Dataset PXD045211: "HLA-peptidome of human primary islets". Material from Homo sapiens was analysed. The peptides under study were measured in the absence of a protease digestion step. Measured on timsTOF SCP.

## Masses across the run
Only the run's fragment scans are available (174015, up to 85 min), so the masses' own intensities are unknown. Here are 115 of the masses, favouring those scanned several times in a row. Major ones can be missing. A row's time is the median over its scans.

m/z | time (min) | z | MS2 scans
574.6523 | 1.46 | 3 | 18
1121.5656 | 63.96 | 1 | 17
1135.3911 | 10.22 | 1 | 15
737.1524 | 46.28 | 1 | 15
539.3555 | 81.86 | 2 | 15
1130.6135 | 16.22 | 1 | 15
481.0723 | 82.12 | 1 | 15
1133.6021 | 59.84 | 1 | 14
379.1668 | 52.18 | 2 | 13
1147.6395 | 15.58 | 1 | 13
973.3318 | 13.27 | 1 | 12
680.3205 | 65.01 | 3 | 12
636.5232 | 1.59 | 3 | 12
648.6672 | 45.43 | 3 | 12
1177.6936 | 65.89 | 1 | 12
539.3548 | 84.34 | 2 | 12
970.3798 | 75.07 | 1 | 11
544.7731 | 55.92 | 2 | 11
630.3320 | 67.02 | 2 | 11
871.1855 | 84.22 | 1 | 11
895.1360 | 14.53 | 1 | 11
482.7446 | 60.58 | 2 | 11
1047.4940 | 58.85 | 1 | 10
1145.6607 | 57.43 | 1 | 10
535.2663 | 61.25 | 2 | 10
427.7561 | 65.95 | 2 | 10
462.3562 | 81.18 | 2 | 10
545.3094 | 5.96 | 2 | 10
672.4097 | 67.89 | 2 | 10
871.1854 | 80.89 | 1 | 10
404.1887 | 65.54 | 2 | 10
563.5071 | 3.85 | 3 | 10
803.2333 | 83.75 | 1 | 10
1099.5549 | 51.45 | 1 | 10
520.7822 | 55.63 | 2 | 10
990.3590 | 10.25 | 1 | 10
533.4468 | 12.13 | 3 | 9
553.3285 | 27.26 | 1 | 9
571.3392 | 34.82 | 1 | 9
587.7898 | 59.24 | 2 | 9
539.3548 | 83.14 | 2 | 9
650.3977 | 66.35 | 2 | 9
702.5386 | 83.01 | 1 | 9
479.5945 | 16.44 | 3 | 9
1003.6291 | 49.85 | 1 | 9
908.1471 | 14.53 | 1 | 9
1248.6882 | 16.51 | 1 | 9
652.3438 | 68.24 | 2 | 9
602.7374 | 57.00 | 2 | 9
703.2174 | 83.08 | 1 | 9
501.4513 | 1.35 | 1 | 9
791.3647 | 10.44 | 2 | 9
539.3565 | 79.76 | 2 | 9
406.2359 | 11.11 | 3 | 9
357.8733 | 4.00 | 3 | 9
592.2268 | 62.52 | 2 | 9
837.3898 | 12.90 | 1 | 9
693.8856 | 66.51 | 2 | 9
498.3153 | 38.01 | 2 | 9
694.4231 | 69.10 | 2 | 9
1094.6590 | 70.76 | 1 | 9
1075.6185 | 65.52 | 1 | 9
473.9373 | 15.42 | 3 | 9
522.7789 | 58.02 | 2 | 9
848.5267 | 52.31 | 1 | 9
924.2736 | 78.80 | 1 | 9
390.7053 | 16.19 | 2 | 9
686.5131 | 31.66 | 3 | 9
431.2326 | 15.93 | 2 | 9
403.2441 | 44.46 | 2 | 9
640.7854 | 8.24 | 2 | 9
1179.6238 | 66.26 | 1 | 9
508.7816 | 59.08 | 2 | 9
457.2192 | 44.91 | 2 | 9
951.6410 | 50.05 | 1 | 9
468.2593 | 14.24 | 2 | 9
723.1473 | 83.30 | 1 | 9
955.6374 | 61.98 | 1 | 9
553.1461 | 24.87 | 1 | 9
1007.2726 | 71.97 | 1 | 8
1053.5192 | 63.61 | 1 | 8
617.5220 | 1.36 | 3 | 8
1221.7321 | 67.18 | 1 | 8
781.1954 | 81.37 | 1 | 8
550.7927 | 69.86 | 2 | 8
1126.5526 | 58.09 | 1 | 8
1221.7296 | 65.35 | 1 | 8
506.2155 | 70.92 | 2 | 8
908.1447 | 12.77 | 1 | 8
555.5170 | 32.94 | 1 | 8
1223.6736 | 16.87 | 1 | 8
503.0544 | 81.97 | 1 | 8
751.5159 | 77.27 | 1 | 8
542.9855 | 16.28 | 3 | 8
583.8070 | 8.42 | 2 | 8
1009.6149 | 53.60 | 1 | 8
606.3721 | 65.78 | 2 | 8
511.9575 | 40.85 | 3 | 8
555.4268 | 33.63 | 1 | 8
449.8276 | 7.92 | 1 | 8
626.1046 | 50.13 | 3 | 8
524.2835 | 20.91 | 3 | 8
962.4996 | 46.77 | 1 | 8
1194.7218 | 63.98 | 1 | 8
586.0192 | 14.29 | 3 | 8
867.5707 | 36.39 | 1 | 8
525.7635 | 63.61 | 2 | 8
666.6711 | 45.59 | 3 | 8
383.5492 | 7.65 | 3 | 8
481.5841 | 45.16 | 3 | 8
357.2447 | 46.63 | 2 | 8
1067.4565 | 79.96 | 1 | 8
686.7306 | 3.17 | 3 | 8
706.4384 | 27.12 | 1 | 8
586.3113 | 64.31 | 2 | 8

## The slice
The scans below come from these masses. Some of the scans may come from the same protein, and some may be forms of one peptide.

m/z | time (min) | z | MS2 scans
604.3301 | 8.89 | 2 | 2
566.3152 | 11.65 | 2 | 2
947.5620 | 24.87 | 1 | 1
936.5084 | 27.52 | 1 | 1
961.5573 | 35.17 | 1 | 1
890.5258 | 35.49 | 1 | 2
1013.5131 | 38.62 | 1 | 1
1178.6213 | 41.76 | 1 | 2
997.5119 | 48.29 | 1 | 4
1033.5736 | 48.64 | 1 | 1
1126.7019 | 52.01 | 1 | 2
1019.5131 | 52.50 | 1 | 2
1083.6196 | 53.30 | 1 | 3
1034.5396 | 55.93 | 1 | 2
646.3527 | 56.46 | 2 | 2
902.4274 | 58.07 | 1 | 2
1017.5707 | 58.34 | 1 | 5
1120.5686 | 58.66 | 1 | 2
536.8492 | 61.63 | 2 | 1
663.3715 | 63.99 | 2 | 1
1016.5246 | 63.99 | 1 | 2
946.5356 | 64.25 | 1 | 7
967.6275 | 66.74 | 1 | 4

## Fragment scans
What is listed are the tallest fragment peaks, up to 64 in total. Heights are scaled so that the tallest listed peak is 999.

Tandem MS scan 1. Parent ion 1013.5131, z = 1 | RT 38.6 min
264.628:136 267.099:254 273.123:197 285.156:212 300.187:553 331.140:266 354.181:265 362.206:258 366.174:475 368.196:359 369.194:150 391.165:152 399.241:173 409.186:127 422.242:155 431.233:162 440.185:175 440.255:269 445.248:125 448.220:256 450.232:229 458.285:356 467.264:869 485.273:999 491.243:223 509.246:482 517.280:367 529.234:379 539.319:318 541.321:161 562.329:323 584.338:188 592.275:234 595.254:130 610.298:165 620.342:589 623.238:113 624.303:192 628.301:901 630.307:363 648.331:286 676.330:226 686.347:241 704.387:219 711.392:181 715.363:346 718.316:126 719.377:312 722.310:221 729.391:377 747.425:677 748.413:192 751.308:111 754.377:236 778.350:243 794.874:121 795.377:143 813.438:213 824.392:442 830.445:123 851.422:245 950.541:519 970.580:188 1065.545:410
Fragment assignments: 267.099 = y2 +M(+15.99)T, 366.174 = y3 +V, 529.234 = y4 +Y, 628.301 = y5 +V, 273.123 = b3 +GQS, 485.273 = b5 +IV, 648.331 = b6 +Y, 747.425 = b7 +V, 610.298 = y5-18, 368.196 = b4-18, 467.264 = b5-18, 630.307 = b6-18, 729.391 = b7-18, 830.445 = b8-64, 620.342 = a6, 300.187 = internal-SIV, 362.206 = internal-VYV, 509.246 = internal-VYVM(+15.99), 369.194 = b4-18 iso1
First choice: GQSIVYVM(+15.99)T
Reliability: almost certain, 99%
Protein: Protein transport protein Sec61 subunit alpha isoform 1 (SEC61A1, P61619)

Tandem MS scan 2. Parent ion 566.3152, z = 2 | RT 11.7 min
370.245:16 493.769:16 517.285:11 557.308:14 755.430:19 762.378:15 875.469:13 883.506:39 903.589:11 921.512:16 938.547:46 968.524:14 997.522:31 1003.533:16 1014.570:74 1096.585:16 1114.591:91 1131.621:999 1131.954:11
Fragment assignments: 762.378 = y6, 875.469 = y7 +L, 1003.533 = y8 +Q, 370.245 = b3 +KQL, 755.430 = b6 +KEQ, 883.506 = b7 +Q, 1014.570 = b8 +M, 493.769 = y8-17^2+, 997.522 = b8-17, 557.308 = precursor-18^2+, 1131.621 = precursor
First choice: KQLKEQQMV
Reliability: almost certain, 99%
Protein: Protein transport protein Sec61 subunit alpha isoform 1 (SEC61A1, P61619) (or a close relative)

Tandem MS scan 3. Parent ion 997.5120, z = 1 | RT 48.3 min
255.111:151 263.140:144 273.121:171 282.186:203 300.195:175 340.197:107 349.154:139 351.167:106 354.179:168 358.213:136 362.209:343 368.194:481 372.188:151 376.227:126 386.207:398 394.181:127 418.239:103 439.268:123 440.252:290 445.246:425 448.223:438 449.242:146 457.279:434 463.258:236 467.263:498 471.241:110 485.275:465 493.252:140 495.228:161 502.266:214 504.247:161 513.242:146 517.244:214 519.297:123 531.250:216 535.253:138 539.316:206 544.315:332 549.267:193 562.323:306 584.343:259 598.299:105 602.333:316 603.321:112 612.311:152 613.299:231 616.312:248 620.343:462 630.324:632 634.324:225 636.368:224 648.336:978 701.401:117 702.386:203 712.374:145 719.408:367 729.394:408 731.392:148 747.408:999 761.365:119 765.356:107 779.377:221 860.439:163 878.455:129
Compared with scan 1, the neutral mass is about 16.00 Da lighter. Recurring here: that scan's b3, b5, b6 and b7. Moved by the same mass: scan 1's y4 to 513.242, y5 to 612.311.
Fragment assignments: 513.242 = y4, 612.311 = y5 +V, 273.121 = b3 +GQS, 386.207 = b4 +I, 485.275 = b5 +V, 648.336 = b6 +Y, 747.408 = b7 +V, 878.455 = b8 +M, 495.228 = y4-18, 368.194 = b4-18, 467.263 = b5-18, 630.324 = b6-18, 729.394 = b7-18, 860.439 = b8-18, 358.213 = a4, 457.279 = a5, 620.343 = a6, 719.408 = a7, 282.186 = internal-SIV-18, 300.195 = internal-SIV, 362.209 = internal-VYV, 376.227 = internal-IVY, 394.181 = internal-YVM, 463.258 = internal-SIVY, 493.252 = internal-VYVM
First choice: GQSIVYVMT
Reliability: almost certain, 99%
Protein: Protein transport protein Sec61 subunit alpha isoform 1 (SEC61A1, P61619)

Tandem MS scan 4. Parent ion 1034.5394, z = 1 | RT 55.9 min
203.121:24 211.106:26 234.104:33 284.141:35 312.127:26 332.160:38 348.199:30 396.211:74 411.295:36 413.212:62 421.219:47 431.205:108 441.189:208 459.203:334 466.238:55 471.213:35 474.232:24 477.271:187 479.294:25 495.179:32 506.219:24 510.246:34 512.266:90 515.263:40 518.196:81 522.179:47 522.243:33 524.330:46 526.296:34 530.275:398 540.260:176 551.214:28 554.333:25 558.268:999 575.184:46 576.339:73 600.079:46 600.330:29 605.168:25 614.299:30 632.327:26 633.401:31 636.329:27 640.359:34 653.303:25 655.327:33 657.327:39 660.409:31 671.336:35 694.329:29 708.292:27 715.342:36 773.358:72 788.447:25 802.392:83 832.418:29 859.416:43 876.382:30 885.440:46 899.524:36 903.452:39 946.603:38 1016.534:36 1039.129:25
Fragment assignments: 477.271 = y4, 576.339 = y5 +V, 312.127 = b3 +HSS, 459.203 = b4 +F, 558.268 = b5 +V, 655.327 = b6 +P, 802.392 = b7 +F, 903.452 = b8 +T, 441.189 = b4-18, 540.260 = b5-18, 885.440 = b8-18, 284.141 = a3, 431.205 = a4, 530.275 = a5, 1016.534 = precursor-18
First choice: HSSFVPFTI
Reliability: almost certain, 99%
Protein: Cytochrome P450 1A1 (CYP1A1, P04798)

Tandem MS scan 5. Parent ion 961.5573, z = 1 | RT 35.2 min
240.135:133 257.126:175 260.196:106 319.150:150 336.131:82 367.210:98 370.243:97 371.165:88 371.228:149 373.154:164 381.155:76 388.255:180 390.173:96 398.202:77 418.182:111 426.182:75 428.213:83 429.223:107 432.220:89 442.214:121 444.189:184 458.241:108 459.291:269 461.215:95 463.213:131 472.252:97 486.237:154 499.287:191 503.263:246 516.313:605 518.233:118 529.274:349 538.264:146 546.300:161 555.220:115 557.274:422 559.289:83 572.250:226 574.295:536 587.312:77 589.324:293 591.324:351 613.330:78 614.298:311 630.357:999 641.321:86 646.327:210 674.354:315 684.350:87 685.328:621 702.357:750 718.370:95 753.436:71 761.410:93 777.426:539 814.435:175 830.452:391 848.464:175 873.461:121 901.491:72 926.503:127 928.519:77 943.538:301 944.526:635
Fragment assignments: 260.196 = y2 +KL, 388.255 = y3 +Q, 459.291 = y4 +A, 516.313 = y5 +G, 630.357 = y6 +N, 777.426 = y7 +F, 503.263 = b5, 574.295 = b6 +A, 702.357 = b7 +Q, 830.452 = b8 +K, 370.243 = y3-18, 499.287 = y5-17, 613.330 = y6-17, 486.237 = b5-17, 557.274 = b6-17, 684.350 = b7-18, 685.328 = b7-17, 546.300 = a6, 674.354 = a7, 943.538 = precursor-18, 944.526 = precursor-17, 257.126 = internal-GAQ, 371.165 = internal-NGAQ, 390.173 = internal-FNGA, 432.220 = internal-LFNG
First choice: ALFNGAQKL
Reliability: almost certain, 99%
Protein: Protein transport protein Sec61 subunit alpha isoform 1 (SEC61A1, P61619) (or a close relative)

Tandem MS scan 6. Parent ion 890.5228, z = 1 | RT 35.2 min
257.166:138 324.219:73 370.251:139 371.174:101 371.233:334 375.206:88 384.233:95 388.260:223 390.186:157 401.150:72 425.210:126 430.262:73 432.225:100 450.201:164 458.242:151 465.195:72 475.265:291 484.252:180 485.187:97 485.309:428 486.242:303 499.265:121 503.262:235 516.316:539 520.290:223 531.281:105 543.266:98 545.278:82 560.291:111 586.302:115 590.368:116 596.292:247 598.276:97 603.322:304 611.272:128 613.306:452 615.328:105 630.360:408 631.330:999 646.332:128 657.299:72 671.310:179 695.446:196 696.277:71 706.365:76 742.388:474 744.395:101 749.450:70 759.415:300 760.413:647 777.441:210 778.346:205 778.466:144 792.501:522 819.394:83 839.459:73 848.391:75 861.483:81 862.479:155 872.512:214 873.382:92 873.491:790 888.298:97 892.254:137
Relative to scan 5, this peptide measures about 71.03 Da lighter. Recurring here: scan 5's y3, y5, y6 and y7. Moved by the same mass: that scan's b5 to 432.225 (b4 here), b6 to 503.262 (b5 here), b7 to 631.330 (b6 here), b8 to 759.415 (b7 here).
Fragment assignments: 388.260 = y3 +QKL, 516.316 = y5 +GA, 630.360 = y6 +N, 777.441 = y7 +F, 375.206 = b3 +LFN, 432.225 = b4 +G, 503.262 = b5 +A, 631.330 = b6 +Q, 759.415 = b7 +K, 370.251 = y3-18, 760.413 = y7-17, 486.242 = b5-17, 613.306 = b6-18, 742.388 = b7-17, 475.265 = a5, 603.322 = a6, 872.512 = precursor-18, 873.491 = precursor-17, 257.166 = internal-QK, 371.174 = internal-NGAQ
First choice: LFNGAQKL
Reliability: almost certain, 99%
Protein: Protein transport protein Sec61 subunit alpha isoform 1 (SEC61A1, P61619) (or a close relative)

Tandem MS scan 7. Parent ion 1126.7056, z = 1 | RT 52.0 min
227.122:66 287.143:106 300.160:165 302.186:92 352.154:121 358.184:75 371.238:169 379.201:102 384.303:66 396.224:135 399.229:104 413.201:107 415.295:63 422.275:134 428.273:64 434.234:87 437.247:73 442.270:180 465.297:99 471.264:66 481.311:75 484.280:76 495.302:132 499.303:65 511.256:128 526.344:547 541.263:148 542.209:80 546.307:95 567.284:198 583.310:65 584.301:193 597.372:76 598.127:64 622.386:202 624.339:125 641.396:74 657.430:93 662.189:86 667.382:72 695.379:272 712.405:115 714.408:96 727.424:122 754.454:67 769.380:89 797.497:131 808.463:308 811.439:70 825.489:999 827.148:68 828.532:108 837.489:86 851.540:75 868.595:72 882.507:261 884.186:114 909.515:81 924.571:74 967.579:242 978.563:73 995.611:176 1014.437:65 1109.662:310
Fragment assignments: 415.295 = y4, 657.430 = y6 +NK, 300.160 = b3 +ALD, 399.229 = b4 +V, 584.301 = b6 +AN, 712.405 = b7 +K, 825.489 = b8 +I, 882.507 = b9 +G, 995.611 = b10 +I, 924.571 = y9-18, 567.284 = b6-17, 695.379 = b7-17, 808.463 = b8-17, 978.563 = b10-17, 371.238 = a4, 797.497 = a8, 1109.662 = precursor-17
First choice: ALDVANKIGII
Reliability: highly likely, 95%
Protein: Large ribosomal subunit protein uL23 (RPL23A, P62750)

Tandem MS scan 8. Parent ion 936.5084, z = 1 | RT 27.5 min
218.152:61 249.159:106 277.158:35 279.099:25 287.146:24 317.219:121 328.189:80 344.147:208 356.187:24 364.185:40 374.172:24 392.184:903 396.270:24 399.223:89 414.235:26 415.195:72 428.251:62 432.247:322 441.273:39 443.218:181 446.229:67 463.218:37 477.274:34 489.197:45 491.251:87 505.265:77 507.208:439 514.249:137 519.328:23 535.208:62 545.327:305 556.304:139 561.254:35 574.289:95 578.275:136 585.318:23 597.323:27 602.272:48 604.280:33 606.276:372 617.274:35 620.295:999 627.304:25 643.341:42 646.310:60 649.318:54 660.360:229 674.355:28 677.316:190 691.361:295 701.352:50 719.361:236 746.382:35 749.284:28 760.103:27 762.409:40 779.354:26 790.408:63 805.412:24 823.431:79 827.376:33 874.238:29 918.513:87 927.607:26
Fragment assignments: 218.152 = y2 +AK, 317.219 = y3 +V, 432.247 = y4 +D, 545.327 = y5 +I, 660.360 = y6 +D, 823.431 = y7 +Y, 277.158 = b2 +LY, 392.184 = b3 +D, 505.265 = b4 +I, 620.295 = b5 +D, 719.361 = b6 +V, 790.408 = b7 +A, 414.235 = y4-18, 643.341 = y6-17, 805.412 = y7-18, 602.272 = b5-18, 701.352 = b6-18, 249.159 = a2, 364.185 = a3, 477.274 = a4, 691.361 = a6, 762.409 = a7, 918.513 = precursor-18, 279.099 = internal-YD, 328.189 = internal-IDV, 344.147 = internal-DID, 399.223 = internal-IDVA, 443.218 = internal-DIDV, 507.208 = internal-YDID
First choice: LYDIDVAK
Reliability: almost certain, 99%
Protein: Large ribosomal subunit protein uL23 (RPL23A, P62750)

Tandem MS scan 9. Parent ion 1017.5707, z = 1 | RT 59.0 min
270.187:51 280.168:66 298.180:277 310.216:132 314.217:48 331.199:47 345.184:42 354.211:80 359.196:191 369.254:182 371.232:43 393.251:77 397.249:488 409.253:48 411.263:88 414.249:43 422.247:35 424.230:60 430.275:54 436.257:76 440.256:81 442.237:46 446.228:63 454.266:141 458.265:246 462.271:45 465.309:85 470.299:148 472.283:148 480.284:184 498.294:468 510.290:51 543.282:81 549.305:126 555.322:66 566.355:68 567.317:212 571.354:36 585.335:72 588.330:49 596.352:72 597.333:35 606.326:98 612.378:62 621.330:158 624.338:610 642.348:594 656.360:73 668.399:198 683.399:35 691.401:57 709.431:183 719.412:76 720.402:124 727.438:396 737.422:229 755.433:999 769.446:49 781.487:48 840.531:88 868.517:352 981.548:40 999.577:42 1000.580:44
Fragment assignments: 621.330 = y6, 720.402 = y7 +V, 298.180 = b3 +SPI, 397.249 = b4 +V, 498.294 = b5 +T, 642.348 = b7 +SG, 755.433 = b8 +L, 868.517 = b9 +I, 480.284 = b5-18, 567.317 = b6-18, 624.338 = b7-18, 737.422 = b8-18, 369.254 = a4, 470.299 = a5, 727.438 = a8, 840.531 = a9, 310.216 = internal-PIV, 345.184 = internal-VTSG, 359.196 = internal-TSGL, 371.232 = internal-SGLI, 411.263 = internal-PIVT, 555.322 = internal-PIVTSG
First choice: SPIVTSGLIM
Reliability: almost certain, 99%
Protein: Protein transport protein Sec61 subunit alpha isoform 1 (SEC61A1, P61619) (or a close relative)

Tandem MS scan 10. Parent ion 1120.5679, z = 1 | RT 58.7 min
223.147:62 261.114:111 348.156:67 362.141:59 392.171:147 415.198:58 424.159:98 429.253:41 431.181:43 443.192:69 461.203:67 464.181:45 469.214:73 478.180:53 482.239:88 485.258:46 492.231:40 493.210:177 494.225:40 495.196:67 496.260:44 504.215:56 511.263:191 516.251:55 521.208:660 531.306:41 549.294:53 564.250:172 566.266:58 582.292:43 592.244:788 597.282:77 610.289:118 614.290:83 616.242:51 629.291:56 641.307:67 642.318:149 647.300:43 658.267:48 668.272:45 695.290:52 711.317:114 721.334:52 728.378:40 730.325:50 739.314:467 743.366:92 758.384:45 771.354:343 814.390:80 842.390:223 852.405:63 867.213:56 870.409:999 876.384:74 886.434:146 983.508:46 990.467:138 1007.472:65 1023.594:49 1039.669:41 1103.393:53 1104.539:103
Fragment assignments: 610.289 = y5, 870.409 = y7 +PY, 983.508 = y8 +L, 511.263 = b4, 642.318 = b5 +M, 771.354 = b6 +E, 842.390 = b7 +A, 852.405 = y7-18, 223.147 = a2, 743.366 = a6, 814.390 = a7, 348.156 = internal-EAF, 392.171 = internal-PYM, 424.159 = internal-YME, 495.196 = internal-YMEA, 521.208 = internal-PYME, 592.244 = internal-PYMEA, 739.314 = internal-PYMEAF
First choice: HLPYMEAFI
Reliability: almost certain, 99%
Protein: Cytochrome P450 1A1 (CYP1A1, P04798)

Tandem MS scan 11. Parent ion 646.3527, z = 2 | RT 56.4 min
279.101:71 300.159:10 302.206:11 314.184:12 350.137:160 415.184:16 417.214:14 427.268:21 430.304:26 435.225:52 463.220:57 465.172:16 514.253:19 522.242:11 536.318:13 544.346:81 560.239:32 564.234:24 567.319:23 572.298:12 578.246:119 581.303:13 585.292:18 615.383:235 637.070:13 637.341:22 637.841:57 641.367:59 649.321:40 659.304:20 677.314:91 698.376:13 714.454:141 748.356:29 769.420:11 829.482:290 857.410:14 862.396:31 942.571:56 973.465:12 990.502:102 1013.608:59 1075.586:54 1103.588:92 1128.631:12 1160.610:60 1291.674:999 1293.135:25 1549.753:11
Fragment assignments: 302.206 = y3 +IGI, 430.304 = y4 +K, 544.346 = y5 +N, 615.383 = y6 +A, 714.454 = y7 +V, 829.482 = y8 +D, 942.571 = y9 +L, 1013.608 = y10 +A, 1128.631 = y11 +D, 279.101 = b2 +YD, 350.137 = b3 +A, 463.220 = b4 +L, 578.246 = b5 +D, 677.314 = b6 +V, 748.356 = b7 +A, 862.396 = b8 +N, 990.502 = b9 +K, 1103.588 = b10 +I, 1160.610 = b11 +G, 560.239 = b5-18, 659.304 = b6-18, 973.465 = b9-17, 572.298 = b11-17^2+, 435.225 = a4, 649.321 = a6, 1075.586 = a10, 637.341 = precursor-18^2+, 637.841 = precursor-17^2+, 300.159 = internal-DAL, 314.184 = internal-ANK, 415.184 = internal-DALD, 427.268 = internal-ANKI
First choice: YDALDVANKIGI
Reliability: almost certain, 99%
Protein: Large ribosomal subunit protein uL23 (RPL23A, P62750)

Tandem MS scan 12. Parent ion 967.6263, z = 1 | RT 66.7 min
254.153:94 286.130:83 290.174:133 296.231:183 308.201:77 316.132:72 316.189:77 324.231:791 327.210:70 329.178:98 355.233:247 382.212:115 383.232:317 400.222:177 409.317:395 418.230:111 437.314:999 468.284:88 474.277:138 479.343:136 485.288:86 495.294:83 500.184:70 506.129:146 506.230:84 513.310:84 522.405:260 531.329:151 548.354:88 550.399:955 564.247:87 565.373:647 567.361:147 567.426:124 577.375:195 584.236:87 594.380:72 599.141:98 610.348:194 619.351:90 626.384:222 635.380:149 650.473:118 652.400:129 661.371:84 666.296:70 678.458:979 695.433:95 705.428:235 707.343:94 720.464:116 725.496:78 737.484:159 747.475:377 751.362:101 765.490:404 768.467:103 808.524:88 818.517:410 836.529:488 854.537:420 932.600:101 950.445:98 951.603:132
Fragment assignments: 290.174 = y3 +SAL, 418.230 = y4 +Q, 854.537 = y8, 324.231 = b3 +IPI, 437.314 = b4 +I, 550.399 = b5 +L, 678.458 = b6 +Q, 765.490 = b7 +S, 836.529 = b8 +A, 400.222 = y4-18, 513.310 = y5-18, 626.384 = y6-18, 747.475 = b7-18, 818.517 = b8-18, 296.231 = a3, 409.317 = a4, 522.405 = a5, 808.524 = a8, 329.178 = internal-LQS, 355.233 = internal-ILQ, 565.373 = internal-PIILQ, 652.400 = internal-PIILQS
First choice: IPIILQSAL
Reliability: almost certain, 99%
Protein: Protein transport protein Sec61 subunit alpha isoform 1 (SEC61A1, P61619) (or a close relative)

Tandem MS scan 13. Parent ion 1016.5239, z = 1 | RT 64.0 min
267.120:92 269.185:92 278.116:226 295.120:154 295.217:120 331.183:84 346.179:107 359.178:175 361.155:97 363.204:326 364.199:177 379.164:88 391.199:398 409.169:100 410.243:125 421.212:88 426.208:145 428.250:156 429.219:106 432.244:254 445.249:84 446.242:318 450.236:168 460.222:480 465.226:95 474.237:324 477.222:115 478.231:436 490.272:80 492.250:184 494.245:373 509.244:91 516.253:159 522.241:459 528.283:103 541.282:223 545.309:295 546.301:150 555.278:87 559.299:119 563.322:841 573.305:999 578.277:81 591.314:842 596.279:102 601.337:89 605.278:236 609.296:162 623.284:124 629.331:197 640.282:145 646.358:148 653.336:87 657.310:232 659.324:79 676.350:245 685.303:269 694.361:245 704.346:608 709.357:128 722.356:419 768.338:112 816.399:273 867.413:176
Fragment assignments: 426.208 = y3 +MYI, 653.336 = y6 +GGL, 816.399 = y7 +Y, 421.212 = b4, 478.231 = b5 +G, 591.314 = b6 +L, 722.356 = b7 +M, 460.222 = b5-18, 573.305 = b6-18, 704.346 = b7-18, 867.413 = b8-18, 450.236 = a5, 563.322 = a6, 694.361 = a7, 278.116 = internal-YGG, 359.178 = internal-GGLM, 391.199 = internal-YGGL, 465.226 = internal-GLMY
First choice: TVYGGLMYI
Reliability: almost certain, 99%
Protein: Kelch-like protein 9 (KLHL9, Q9P2J3)

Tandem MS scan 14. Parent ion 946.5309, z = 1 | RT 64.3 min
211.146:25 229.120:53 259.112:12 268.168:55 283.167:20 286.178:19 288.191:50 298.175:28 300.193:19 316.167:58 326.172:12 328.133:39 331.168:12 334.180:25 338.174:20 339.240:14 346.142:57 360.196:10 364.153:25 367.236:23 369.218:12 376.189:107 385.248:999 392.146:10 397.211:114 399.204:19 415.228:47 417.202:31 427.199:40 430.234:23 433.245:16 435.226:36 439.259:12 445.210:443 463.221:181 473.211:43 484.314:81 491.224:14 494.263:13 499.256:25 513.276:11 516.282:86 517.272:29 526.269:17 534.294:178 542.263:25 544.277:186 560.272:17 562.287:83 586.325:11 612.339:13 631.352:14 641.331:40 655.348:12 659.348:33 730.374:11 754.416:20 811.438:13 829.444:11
Fragment assignments: 288.191 = y3 +LGV, 385.248 = y4 +P, 484.314 = y5 +V, 229.120 = b2 +VE, 376.189 = b3 +F, 463.221 = b4 +S, 562.287 = b5 +V, 659.348 = b6 +P, 829.444 = b8 +LG, 367.236 = y4-18, 445.210 = b4-18, 544.277 = b5-18, 641.331 = b6-18, 754.416 = b7-18, 811.438 = b8-18, 435.226 = a4, 534.294 = a5, 631.352 = a6, 211.146 = internal-PL, 268.168 = internal-PLG, 316.167 = internal-FSV-18, 334.180 = internal-FSV, 346.142 = internal-EFS-18, 364.153 = internal-EFS
First choice: VEFSVPLGV
Reliability: almost certain, 99%
Protein: Cytochrome P450 1A1 (CYP1A1, P04798)

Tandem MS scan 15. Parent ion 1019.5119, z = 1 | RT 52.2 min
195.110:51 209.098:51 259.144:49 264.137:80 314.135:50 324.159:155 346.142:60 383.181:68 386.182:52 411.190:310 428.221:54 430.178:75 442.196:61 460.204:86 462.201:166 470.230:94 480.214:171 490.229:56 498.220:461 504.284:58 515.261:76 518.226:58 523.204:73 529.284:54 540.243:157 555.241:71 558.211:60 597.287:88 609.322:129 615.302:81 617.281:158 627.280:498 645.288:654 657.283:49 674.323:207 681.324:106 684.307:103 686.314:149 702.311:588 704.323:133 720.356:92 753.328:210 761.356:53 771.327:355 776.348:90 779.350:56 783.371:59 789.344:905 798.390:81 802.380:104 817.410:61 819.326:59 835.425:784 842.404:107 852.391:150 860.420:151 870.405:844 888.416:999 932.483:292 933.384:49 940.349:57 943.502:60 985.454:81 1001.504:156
Fragment assignments: 609.322 = y6, 835.425 = y8 +PE, 932.483 = y9 +P, 411.190 = b4, 498.220 = b5 +S, 645.288 = b6 +F, 702.311 = b7 +G, 789.344 = b8 +S, 888.416 = b9 +V, 504.284 = y5-18, 720.356 = y7-18, 817.410 = y8-18, 480.214 = b5-18, 627.280 = b6-18, 684.307 = b7-18, 771.327 = b8-18, 870.405 = b9-18, 470.230 = a5, 674.323 = a7, 761.356 = a8, 860.420 = a9, 1001.504 = precursor-18, 195.110 = internal-PP, 314.135 = internal-PES, 324.159 = internal-PPE, 518.226 = internal-PESFG
First choice: SPPESFGSVL
Reliability: almost certain, 99%
Protein: Protein transport protein Sec61 subunit alpha isoform 1 (SEC61A1, P61619)

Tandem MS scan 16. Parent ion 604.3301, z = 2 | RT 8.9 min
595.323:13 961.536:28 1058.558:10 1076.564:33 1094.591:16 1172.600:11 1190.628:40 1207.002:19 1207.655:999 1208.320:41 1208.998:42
Fragment assignments: 961.536 = b8, 1076.564 = b9 +D, 1058.558 = b9-18, 595.323 = precursor-18^2+, 1207.655 = precursor
First choice: TRNPHLNKDL
Reliability: about even, 60%
Other contenders: LFRAETSRDL (less likely, 10%); anything else (less likely, 30%)
Protein: NADP-dependent malic enzyme (ME1, P48163), if the peptide is right

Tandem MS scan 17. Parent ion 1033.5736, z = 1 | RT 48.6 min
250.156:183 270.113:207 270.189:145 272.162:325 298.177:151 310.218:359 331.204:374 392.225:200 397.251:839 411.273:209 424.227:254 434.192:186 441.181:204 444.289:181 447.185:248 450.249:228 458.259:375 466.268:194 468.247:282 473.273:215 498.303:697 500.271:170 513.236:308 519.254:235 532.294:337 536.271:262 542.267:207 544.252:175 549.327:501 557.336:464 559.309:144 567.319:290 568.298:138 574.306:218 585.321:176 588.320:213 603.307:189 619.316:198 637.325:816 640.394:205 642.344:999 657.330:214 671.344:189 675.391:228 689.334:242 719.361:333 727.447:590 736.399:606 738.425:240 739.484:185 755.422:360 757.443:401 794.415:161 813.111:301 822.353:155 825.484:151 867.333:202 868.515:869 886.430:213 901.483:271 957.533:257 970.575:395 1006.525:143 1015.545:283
Compared with scan 9, the neutral mass is about 16.00 Da heavier. Recurring here: scan 9's b3, b4, b5, b7, b8 and b9. Shifted by that mass: scan 9's y6 to 637.325, y7 to 736.399.
Fragment assignments: 392.225 = y3 +LIM(+15.99), 536.271 = y5 +SG, 637.325 = y6 +T, 736.399 = y7 +V, 298.177 = b3 +SPI, 397.251 = b4 +V, 498.303 = b5 +T, 585.321 = b6 +S, 642.344 = b7 +G, 755.422 = b8 +L, 868.515 = b9 +I, 619.316 = y6-18, 567.319 = b6-18, 270.189 = a3, 557.336 = a6, 727.447 = a8, 1015.545 = precursor-18, 310.218 = internal-PIV
First choice: SPIVTSGLIM(+15.99)
Reliability: almost certain, 99%
Protein: Protein transport protein Sec61 subunit alpha isoform 1 (SEC61A1, P61619) (or a close relative)

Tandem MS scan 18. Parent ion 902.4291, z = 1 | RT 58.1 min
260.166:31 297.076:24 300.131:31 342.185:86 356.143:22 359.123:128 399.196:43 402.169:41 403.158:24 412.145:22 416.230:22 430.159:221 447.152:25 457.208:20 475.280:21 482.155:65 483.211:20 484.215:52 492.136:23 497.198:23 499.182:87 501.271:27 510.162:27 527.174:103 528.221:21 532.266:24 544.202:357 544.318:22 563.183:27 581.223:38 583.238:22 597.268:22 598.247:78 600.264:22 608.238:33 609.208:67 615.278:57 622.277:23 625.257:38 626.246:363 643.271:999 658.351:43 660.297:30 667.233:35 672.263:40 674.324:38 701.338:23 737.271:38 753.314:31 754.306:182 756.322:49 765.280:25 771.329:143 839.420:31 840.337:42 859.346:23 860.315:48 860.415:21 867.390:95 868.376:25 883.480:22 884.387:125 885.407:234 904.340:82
Fragment assignments: 260.166 = y2 +QL, 544.318 = y5 +ANV, 658.351 = y6 +N, 359.123 = b3 +DEN, 430.159 = b4 +A, 544.202 = b5 +N, 643.271 = b6 +V, 771.329 = b7 +Q, 412.145 = b4-18, 527.174 = b5-17, 625.257 = b6-18, 626.246 = b6-17, 753.314 = b7-18, 754.306 = b7-17, 402.169 = a4, 615.278 = a6, 885.407 = precursor-17, 300.131 = internal-NAN, 399.196 = internal-NANV
First choice: DENANVQL
Reliability: almost certain, 99%
Protein: Cytochrome P450 1A1 (CYP1A1, P04798)

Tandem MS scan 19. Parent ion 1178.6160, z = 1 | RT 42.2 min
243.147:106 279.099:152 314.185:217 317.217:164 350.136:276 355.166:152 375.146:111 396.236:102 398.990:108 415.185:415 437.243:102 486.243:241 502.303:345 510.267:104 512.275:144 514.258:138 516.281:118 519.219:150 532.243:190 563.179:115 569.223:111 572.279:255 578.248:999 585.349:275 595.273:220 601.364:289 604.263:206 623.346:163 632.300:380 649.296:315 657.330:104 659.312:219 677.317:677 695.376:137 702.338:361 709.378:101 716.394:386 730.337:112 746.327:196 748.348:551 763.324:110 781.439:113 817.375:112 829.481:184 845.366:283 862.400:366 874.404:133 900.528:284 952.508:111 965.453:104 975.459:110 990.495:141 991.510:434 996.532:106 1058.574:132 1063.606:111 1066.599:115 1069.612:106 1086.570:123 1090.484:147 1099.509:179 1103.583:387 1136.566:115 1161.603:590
Against scan 11, this peptide measures about 113.08 Da lighter. Recurring here: scan 11's b2, b3, b5, b6, b7, b8, b9 and b10. Moved by the same mass: that scan's y4 to 317.217 (y3 here), y6 to 502.303 (y5 here), y7 to 601.364 (y6 here), y8 to 716.394 (y7 here), y9 to 829.481 (y8 here).
Fragment assignments: 317.217 = y3 +KIG, 502.303 = y5 +AN, 601.364 = y6 +V, 716.394 = y7 +D, 829.481 = y8 +L, 900.528 = y9 +A, 279.099 = b2 +YD, 350.136 = b3 +A, 578.248 = b5 +LD, 677.317 = b6 +V, 748.348 = b7 +A, 862.400 = b8 +N, 990.495 = b9 +K, 1103.583 = b10 +I, 659.312 = b6-18, 730.337 = b7-18, 845.366 = b8-17, 1086.570 = b10-17, 1161.603 = precursor-17, 243.147 = internal-NK, 314.185 = internal-ANK, 415.185 = internal-DALD
First choice: YDALDVANKIG
Reliability: almost certain, 99%
Protein: Large ribosomal subunit protein uL23 (RPL23A, P62750)

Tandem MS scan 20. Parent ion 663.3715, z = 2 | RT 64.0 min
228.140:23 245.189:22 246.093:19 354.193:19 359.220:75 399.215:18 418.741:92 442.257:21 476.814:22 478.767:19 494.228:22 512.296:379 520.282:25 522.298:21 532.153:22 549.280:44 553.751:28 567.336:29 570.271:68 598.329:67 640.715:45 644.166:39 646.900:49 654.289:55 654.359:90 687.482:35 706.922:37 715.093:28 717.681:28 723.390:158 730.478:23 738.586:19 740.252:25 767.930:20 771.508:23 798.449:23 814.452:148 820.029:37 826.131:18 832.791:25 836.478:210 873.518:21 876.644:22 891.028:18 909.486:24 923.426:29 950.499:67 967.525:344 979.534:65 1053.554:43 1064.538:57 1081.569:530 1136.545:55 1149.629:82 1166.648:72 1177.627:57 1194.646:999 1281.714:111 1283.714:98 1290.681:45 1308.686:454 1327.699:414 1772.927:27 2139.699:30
Fragment assignments: 245.189 = y2 +LI, 814.452 = y7, 399.215 = b3 +RQN, 512.296 = b4 +L, 723.390 = b6 +PN, 836.478 = b7 +L, 418.741 = b7^2+, 967.525 = b8 +M, 1081.569 = b9 +N, 1194.646 = b10 +L, 950.499 = b8-17, 1064.538 = b9-17, 1177.627 = b10-17, 1053.554 = a9, 1166.648 = a10, 654.359 = precursor-18^2+, 246.093 = internal-MN, 570.271 = internal-PNLMN
First choice: RQNLPNLMNLI
Reliability: almost certain, 99%
Protein: Protein transport protein Sec61 subunit alpha isoform 1 (SEC61A1, P61619) (or a close relative)

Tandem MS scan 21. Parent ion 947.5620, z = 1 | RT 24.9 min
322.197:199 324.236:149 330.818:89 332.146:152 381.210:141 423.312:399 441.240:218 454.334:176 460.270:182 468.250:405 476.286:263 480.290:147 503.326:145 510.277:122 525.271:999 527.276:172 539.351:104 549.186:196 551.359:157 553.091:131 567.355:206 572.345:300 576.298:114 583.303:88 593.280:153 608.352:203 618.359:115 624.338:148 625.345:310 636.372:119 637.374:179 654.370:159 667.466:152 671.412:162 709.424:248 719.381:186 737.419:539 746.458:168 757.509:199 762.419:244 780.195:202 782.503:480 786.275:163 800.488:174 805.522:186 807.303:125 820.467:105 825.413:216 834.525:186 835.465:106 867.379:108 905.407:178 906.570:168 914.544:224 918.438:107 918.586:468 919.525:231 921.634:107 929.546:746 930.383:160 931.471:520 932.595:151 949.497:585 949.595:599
Fragment assignments: 381.210 = y3 +SKF, 468.250 = y4 +S, 525.271 = y5 +G, 624.338 = y6 +V, 737.419 = y7 +I, 324.236 = b3 +PII, 423.312 = b4 +V, 567.355 = b6 +GS, 654.370 = b7 +S, 782.503 = b8 +K, 719.381 = y7-18, 636.372 = b7-18, 929.546 = precursor-18
First choice: PIIVGSSKF
Reliability: almost certain, 99%
Protein: Phosphatidylinositol-3,5-bisphosphate 3-phosphatase MTMR6 (MTMR6, Q9Y217)

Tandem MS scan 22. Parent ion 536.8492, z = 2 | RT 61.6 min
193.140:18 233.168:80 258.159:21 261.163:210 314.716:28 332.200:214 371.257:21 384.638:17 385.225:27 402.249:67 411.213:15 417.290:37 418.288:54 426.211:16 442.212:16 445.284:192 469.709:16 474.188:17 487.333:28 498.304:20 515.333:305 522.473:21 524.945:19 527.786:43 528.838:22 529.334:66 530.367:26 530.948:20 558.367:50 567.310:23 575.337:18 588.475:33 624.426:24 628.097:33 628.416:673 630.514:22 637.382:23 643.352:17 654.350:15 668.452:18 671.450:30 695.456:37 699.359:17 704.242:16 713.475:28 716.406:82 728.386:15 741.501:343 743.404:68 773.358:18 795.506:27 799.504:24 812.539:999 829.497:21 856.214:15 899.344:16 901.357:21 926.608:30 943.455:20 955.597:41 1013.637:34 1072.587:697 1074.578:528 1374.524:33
Fragment assignments: 402.249 = y3 +QRV, 515.333 = y4 +L, 628.416 = y5 +L, 314.716 = y5^2+, 741.501 = y6 +I, 371.257 = y6^2+, 812.539 = y7 +A, 261.163 = b2 +FL, 332.200 = b3 +A, 445.284 = b4 +I, 558.367 = b5 +L, 671.450 = b6 +L, 799.504 = b7 +Q, 955.597 = b8 +R, 385.225 = y3-17, 498.304 = y4-17, 795.506 = y7-17, 233.168 = a2, 417.290 = a4, 530.367 = a5
First choice: FLAILLQRV
Reliability: almost certain, 99%
Protein: Cytochrome P450 1A1 (CYP1A1, P04798)

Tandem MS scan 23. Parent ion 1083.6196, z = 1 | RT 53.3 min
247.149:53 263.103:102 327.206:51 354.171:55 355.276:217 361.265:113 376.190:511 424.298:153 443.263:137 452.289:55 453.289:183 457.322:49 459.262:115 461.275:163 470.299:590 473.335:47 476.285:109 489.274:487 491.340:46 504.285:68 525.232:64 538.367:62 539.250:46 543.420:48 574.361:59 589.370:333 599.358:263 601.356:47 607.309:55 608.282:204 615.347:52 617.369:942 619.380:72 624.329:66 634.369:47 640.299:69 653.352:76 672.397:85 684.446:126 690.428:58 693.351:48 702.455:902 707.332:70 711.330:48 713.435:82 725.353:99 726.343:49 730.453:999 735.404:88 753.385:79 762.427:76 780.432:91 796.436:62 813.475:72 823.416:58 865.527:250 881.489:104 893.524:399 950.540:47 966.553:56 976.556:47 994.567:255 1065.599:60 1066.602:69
Fragment assignments: 354.171 = y3 +YTA, 355.276 = b3 +KII, 470.299 = b4 +D, 617.369 = b5 +F, 730.453 = b6 +I, 893.524 = b7 +Y, 994.567 = b8 +T, 711.330 = y6-18, 452.289 = b4-18, 599.358 = b5-18, 713.435 = b6-17, 976.556 = b8-18, 589.370 = a5, 702.455 = a6, 865.527 = a7, 1065.599 = precursor-18, 1066.602 = precursor-17, 263.103 = internal-DF, 376.190 = internal-IDF, 489.274 = internal-IIDF, 539.250 = internal-DFIY
First choice: KIIDFIYTA
Reliability: almost certain, 99%
Protein: Kelch-like protein 9 (KLHL9, Q9P2J3) (or a close relative)

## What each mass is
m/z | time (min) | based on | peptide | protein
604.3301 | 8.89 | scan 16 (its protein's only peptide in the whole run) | TRNPHLNKDL (uncertain) | ME1, if the peptide is right (rests on one peptide)
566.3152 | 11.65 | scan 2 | KQLKEQQMV | SEC61A1 (or a close relative)
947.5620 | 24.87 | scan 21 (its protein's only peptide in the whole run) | PIIVGSSKF | MTMR6 (rests on one peptide)
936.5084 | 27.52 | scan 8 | LYDIDVAK | RPL23A
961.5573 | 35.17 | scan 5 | ALFNGAQKL | SEC61A1 (or a close relative)
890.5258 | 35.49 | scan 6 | LFNGAQKL | SEC61A1 (or a close relative)
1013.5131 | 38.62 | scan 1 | GQSIVYVM(+15.99)T | SEC61A1
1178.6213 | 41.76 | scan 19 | YDALDVANKIG | RPL23A
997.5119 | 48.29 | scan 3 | GQSIVYVMT | SEC61A1
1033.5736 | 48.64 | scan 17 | SPIVTSGLIM(+15.99) | SEC61A1 (or a close relative)
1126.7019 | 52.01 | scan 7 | ALDVANKIGII | RPL23A
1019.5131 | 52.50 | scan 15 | SPPESFGSVL | SEC61A1
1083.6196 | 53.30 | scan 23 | KIIDFIYTA | KLHL9 (or a close relative)
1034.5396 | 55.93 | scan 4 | HSSFVPFTI | CYP1A1
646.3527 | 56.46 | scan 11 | YDALDVANKIGI | RPL23A
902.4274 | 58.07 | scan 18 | DENANVQL | CYP1A1
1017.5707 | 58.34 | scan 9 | SPIVTSGLIM | SEC61A1 (or a close relative)
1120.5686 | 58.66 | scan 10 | HLPYMEAFI | CYP1A1
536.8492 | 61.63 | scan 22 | FLAILLQRV | CYP1A1
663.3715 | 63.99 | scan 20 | RQNLPNLMNLI | SEC61A1 (or a close relative)
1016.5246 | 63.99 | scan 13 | TVYGGLMYI | KLHL9
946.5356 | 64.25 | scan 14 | VEFSVPLGV | CYP1A1
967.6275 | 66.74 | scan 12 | IPIILQSAL | SEC61A1 (or a close relative)

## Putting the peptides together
- Scans 1, 2, 3, 5, 6, 9, 12, 15, 17 and 20: 8 peptides of Protein transport protein Sec61 subunit alpha isoform 1 (SEC61A1, P61619). These scans cover residues 82-91, 110-118, 126-134, 236-246, 289-297, 346-355 and 392-400 of its 476 residues. 6 of the peptides could also come from a close relative.
- Scans 4, 10, 14, 18 and 22: 5 peptides of Cytochrome P450 1A1 (CYP1A1, P04798). These scans cover residues 295-302, 364-372, 378-386 and 470-486 of its 512 residues.
- Scans 7, 8, 11 and 19: 4 peptides of Large ribosomal subunit protein uL23 (RPL23A, P62750). These scans cover residues 116-123 and 144-156 of its 156 residues.
- Scans 13 and 23: 2 peptides of Kelch-like protein 9 (KLHL9, Q9P2J3). These scans cover residues 105-113 and 442-450 of its 617 residues. 1 of the peptides could also come from a close relative.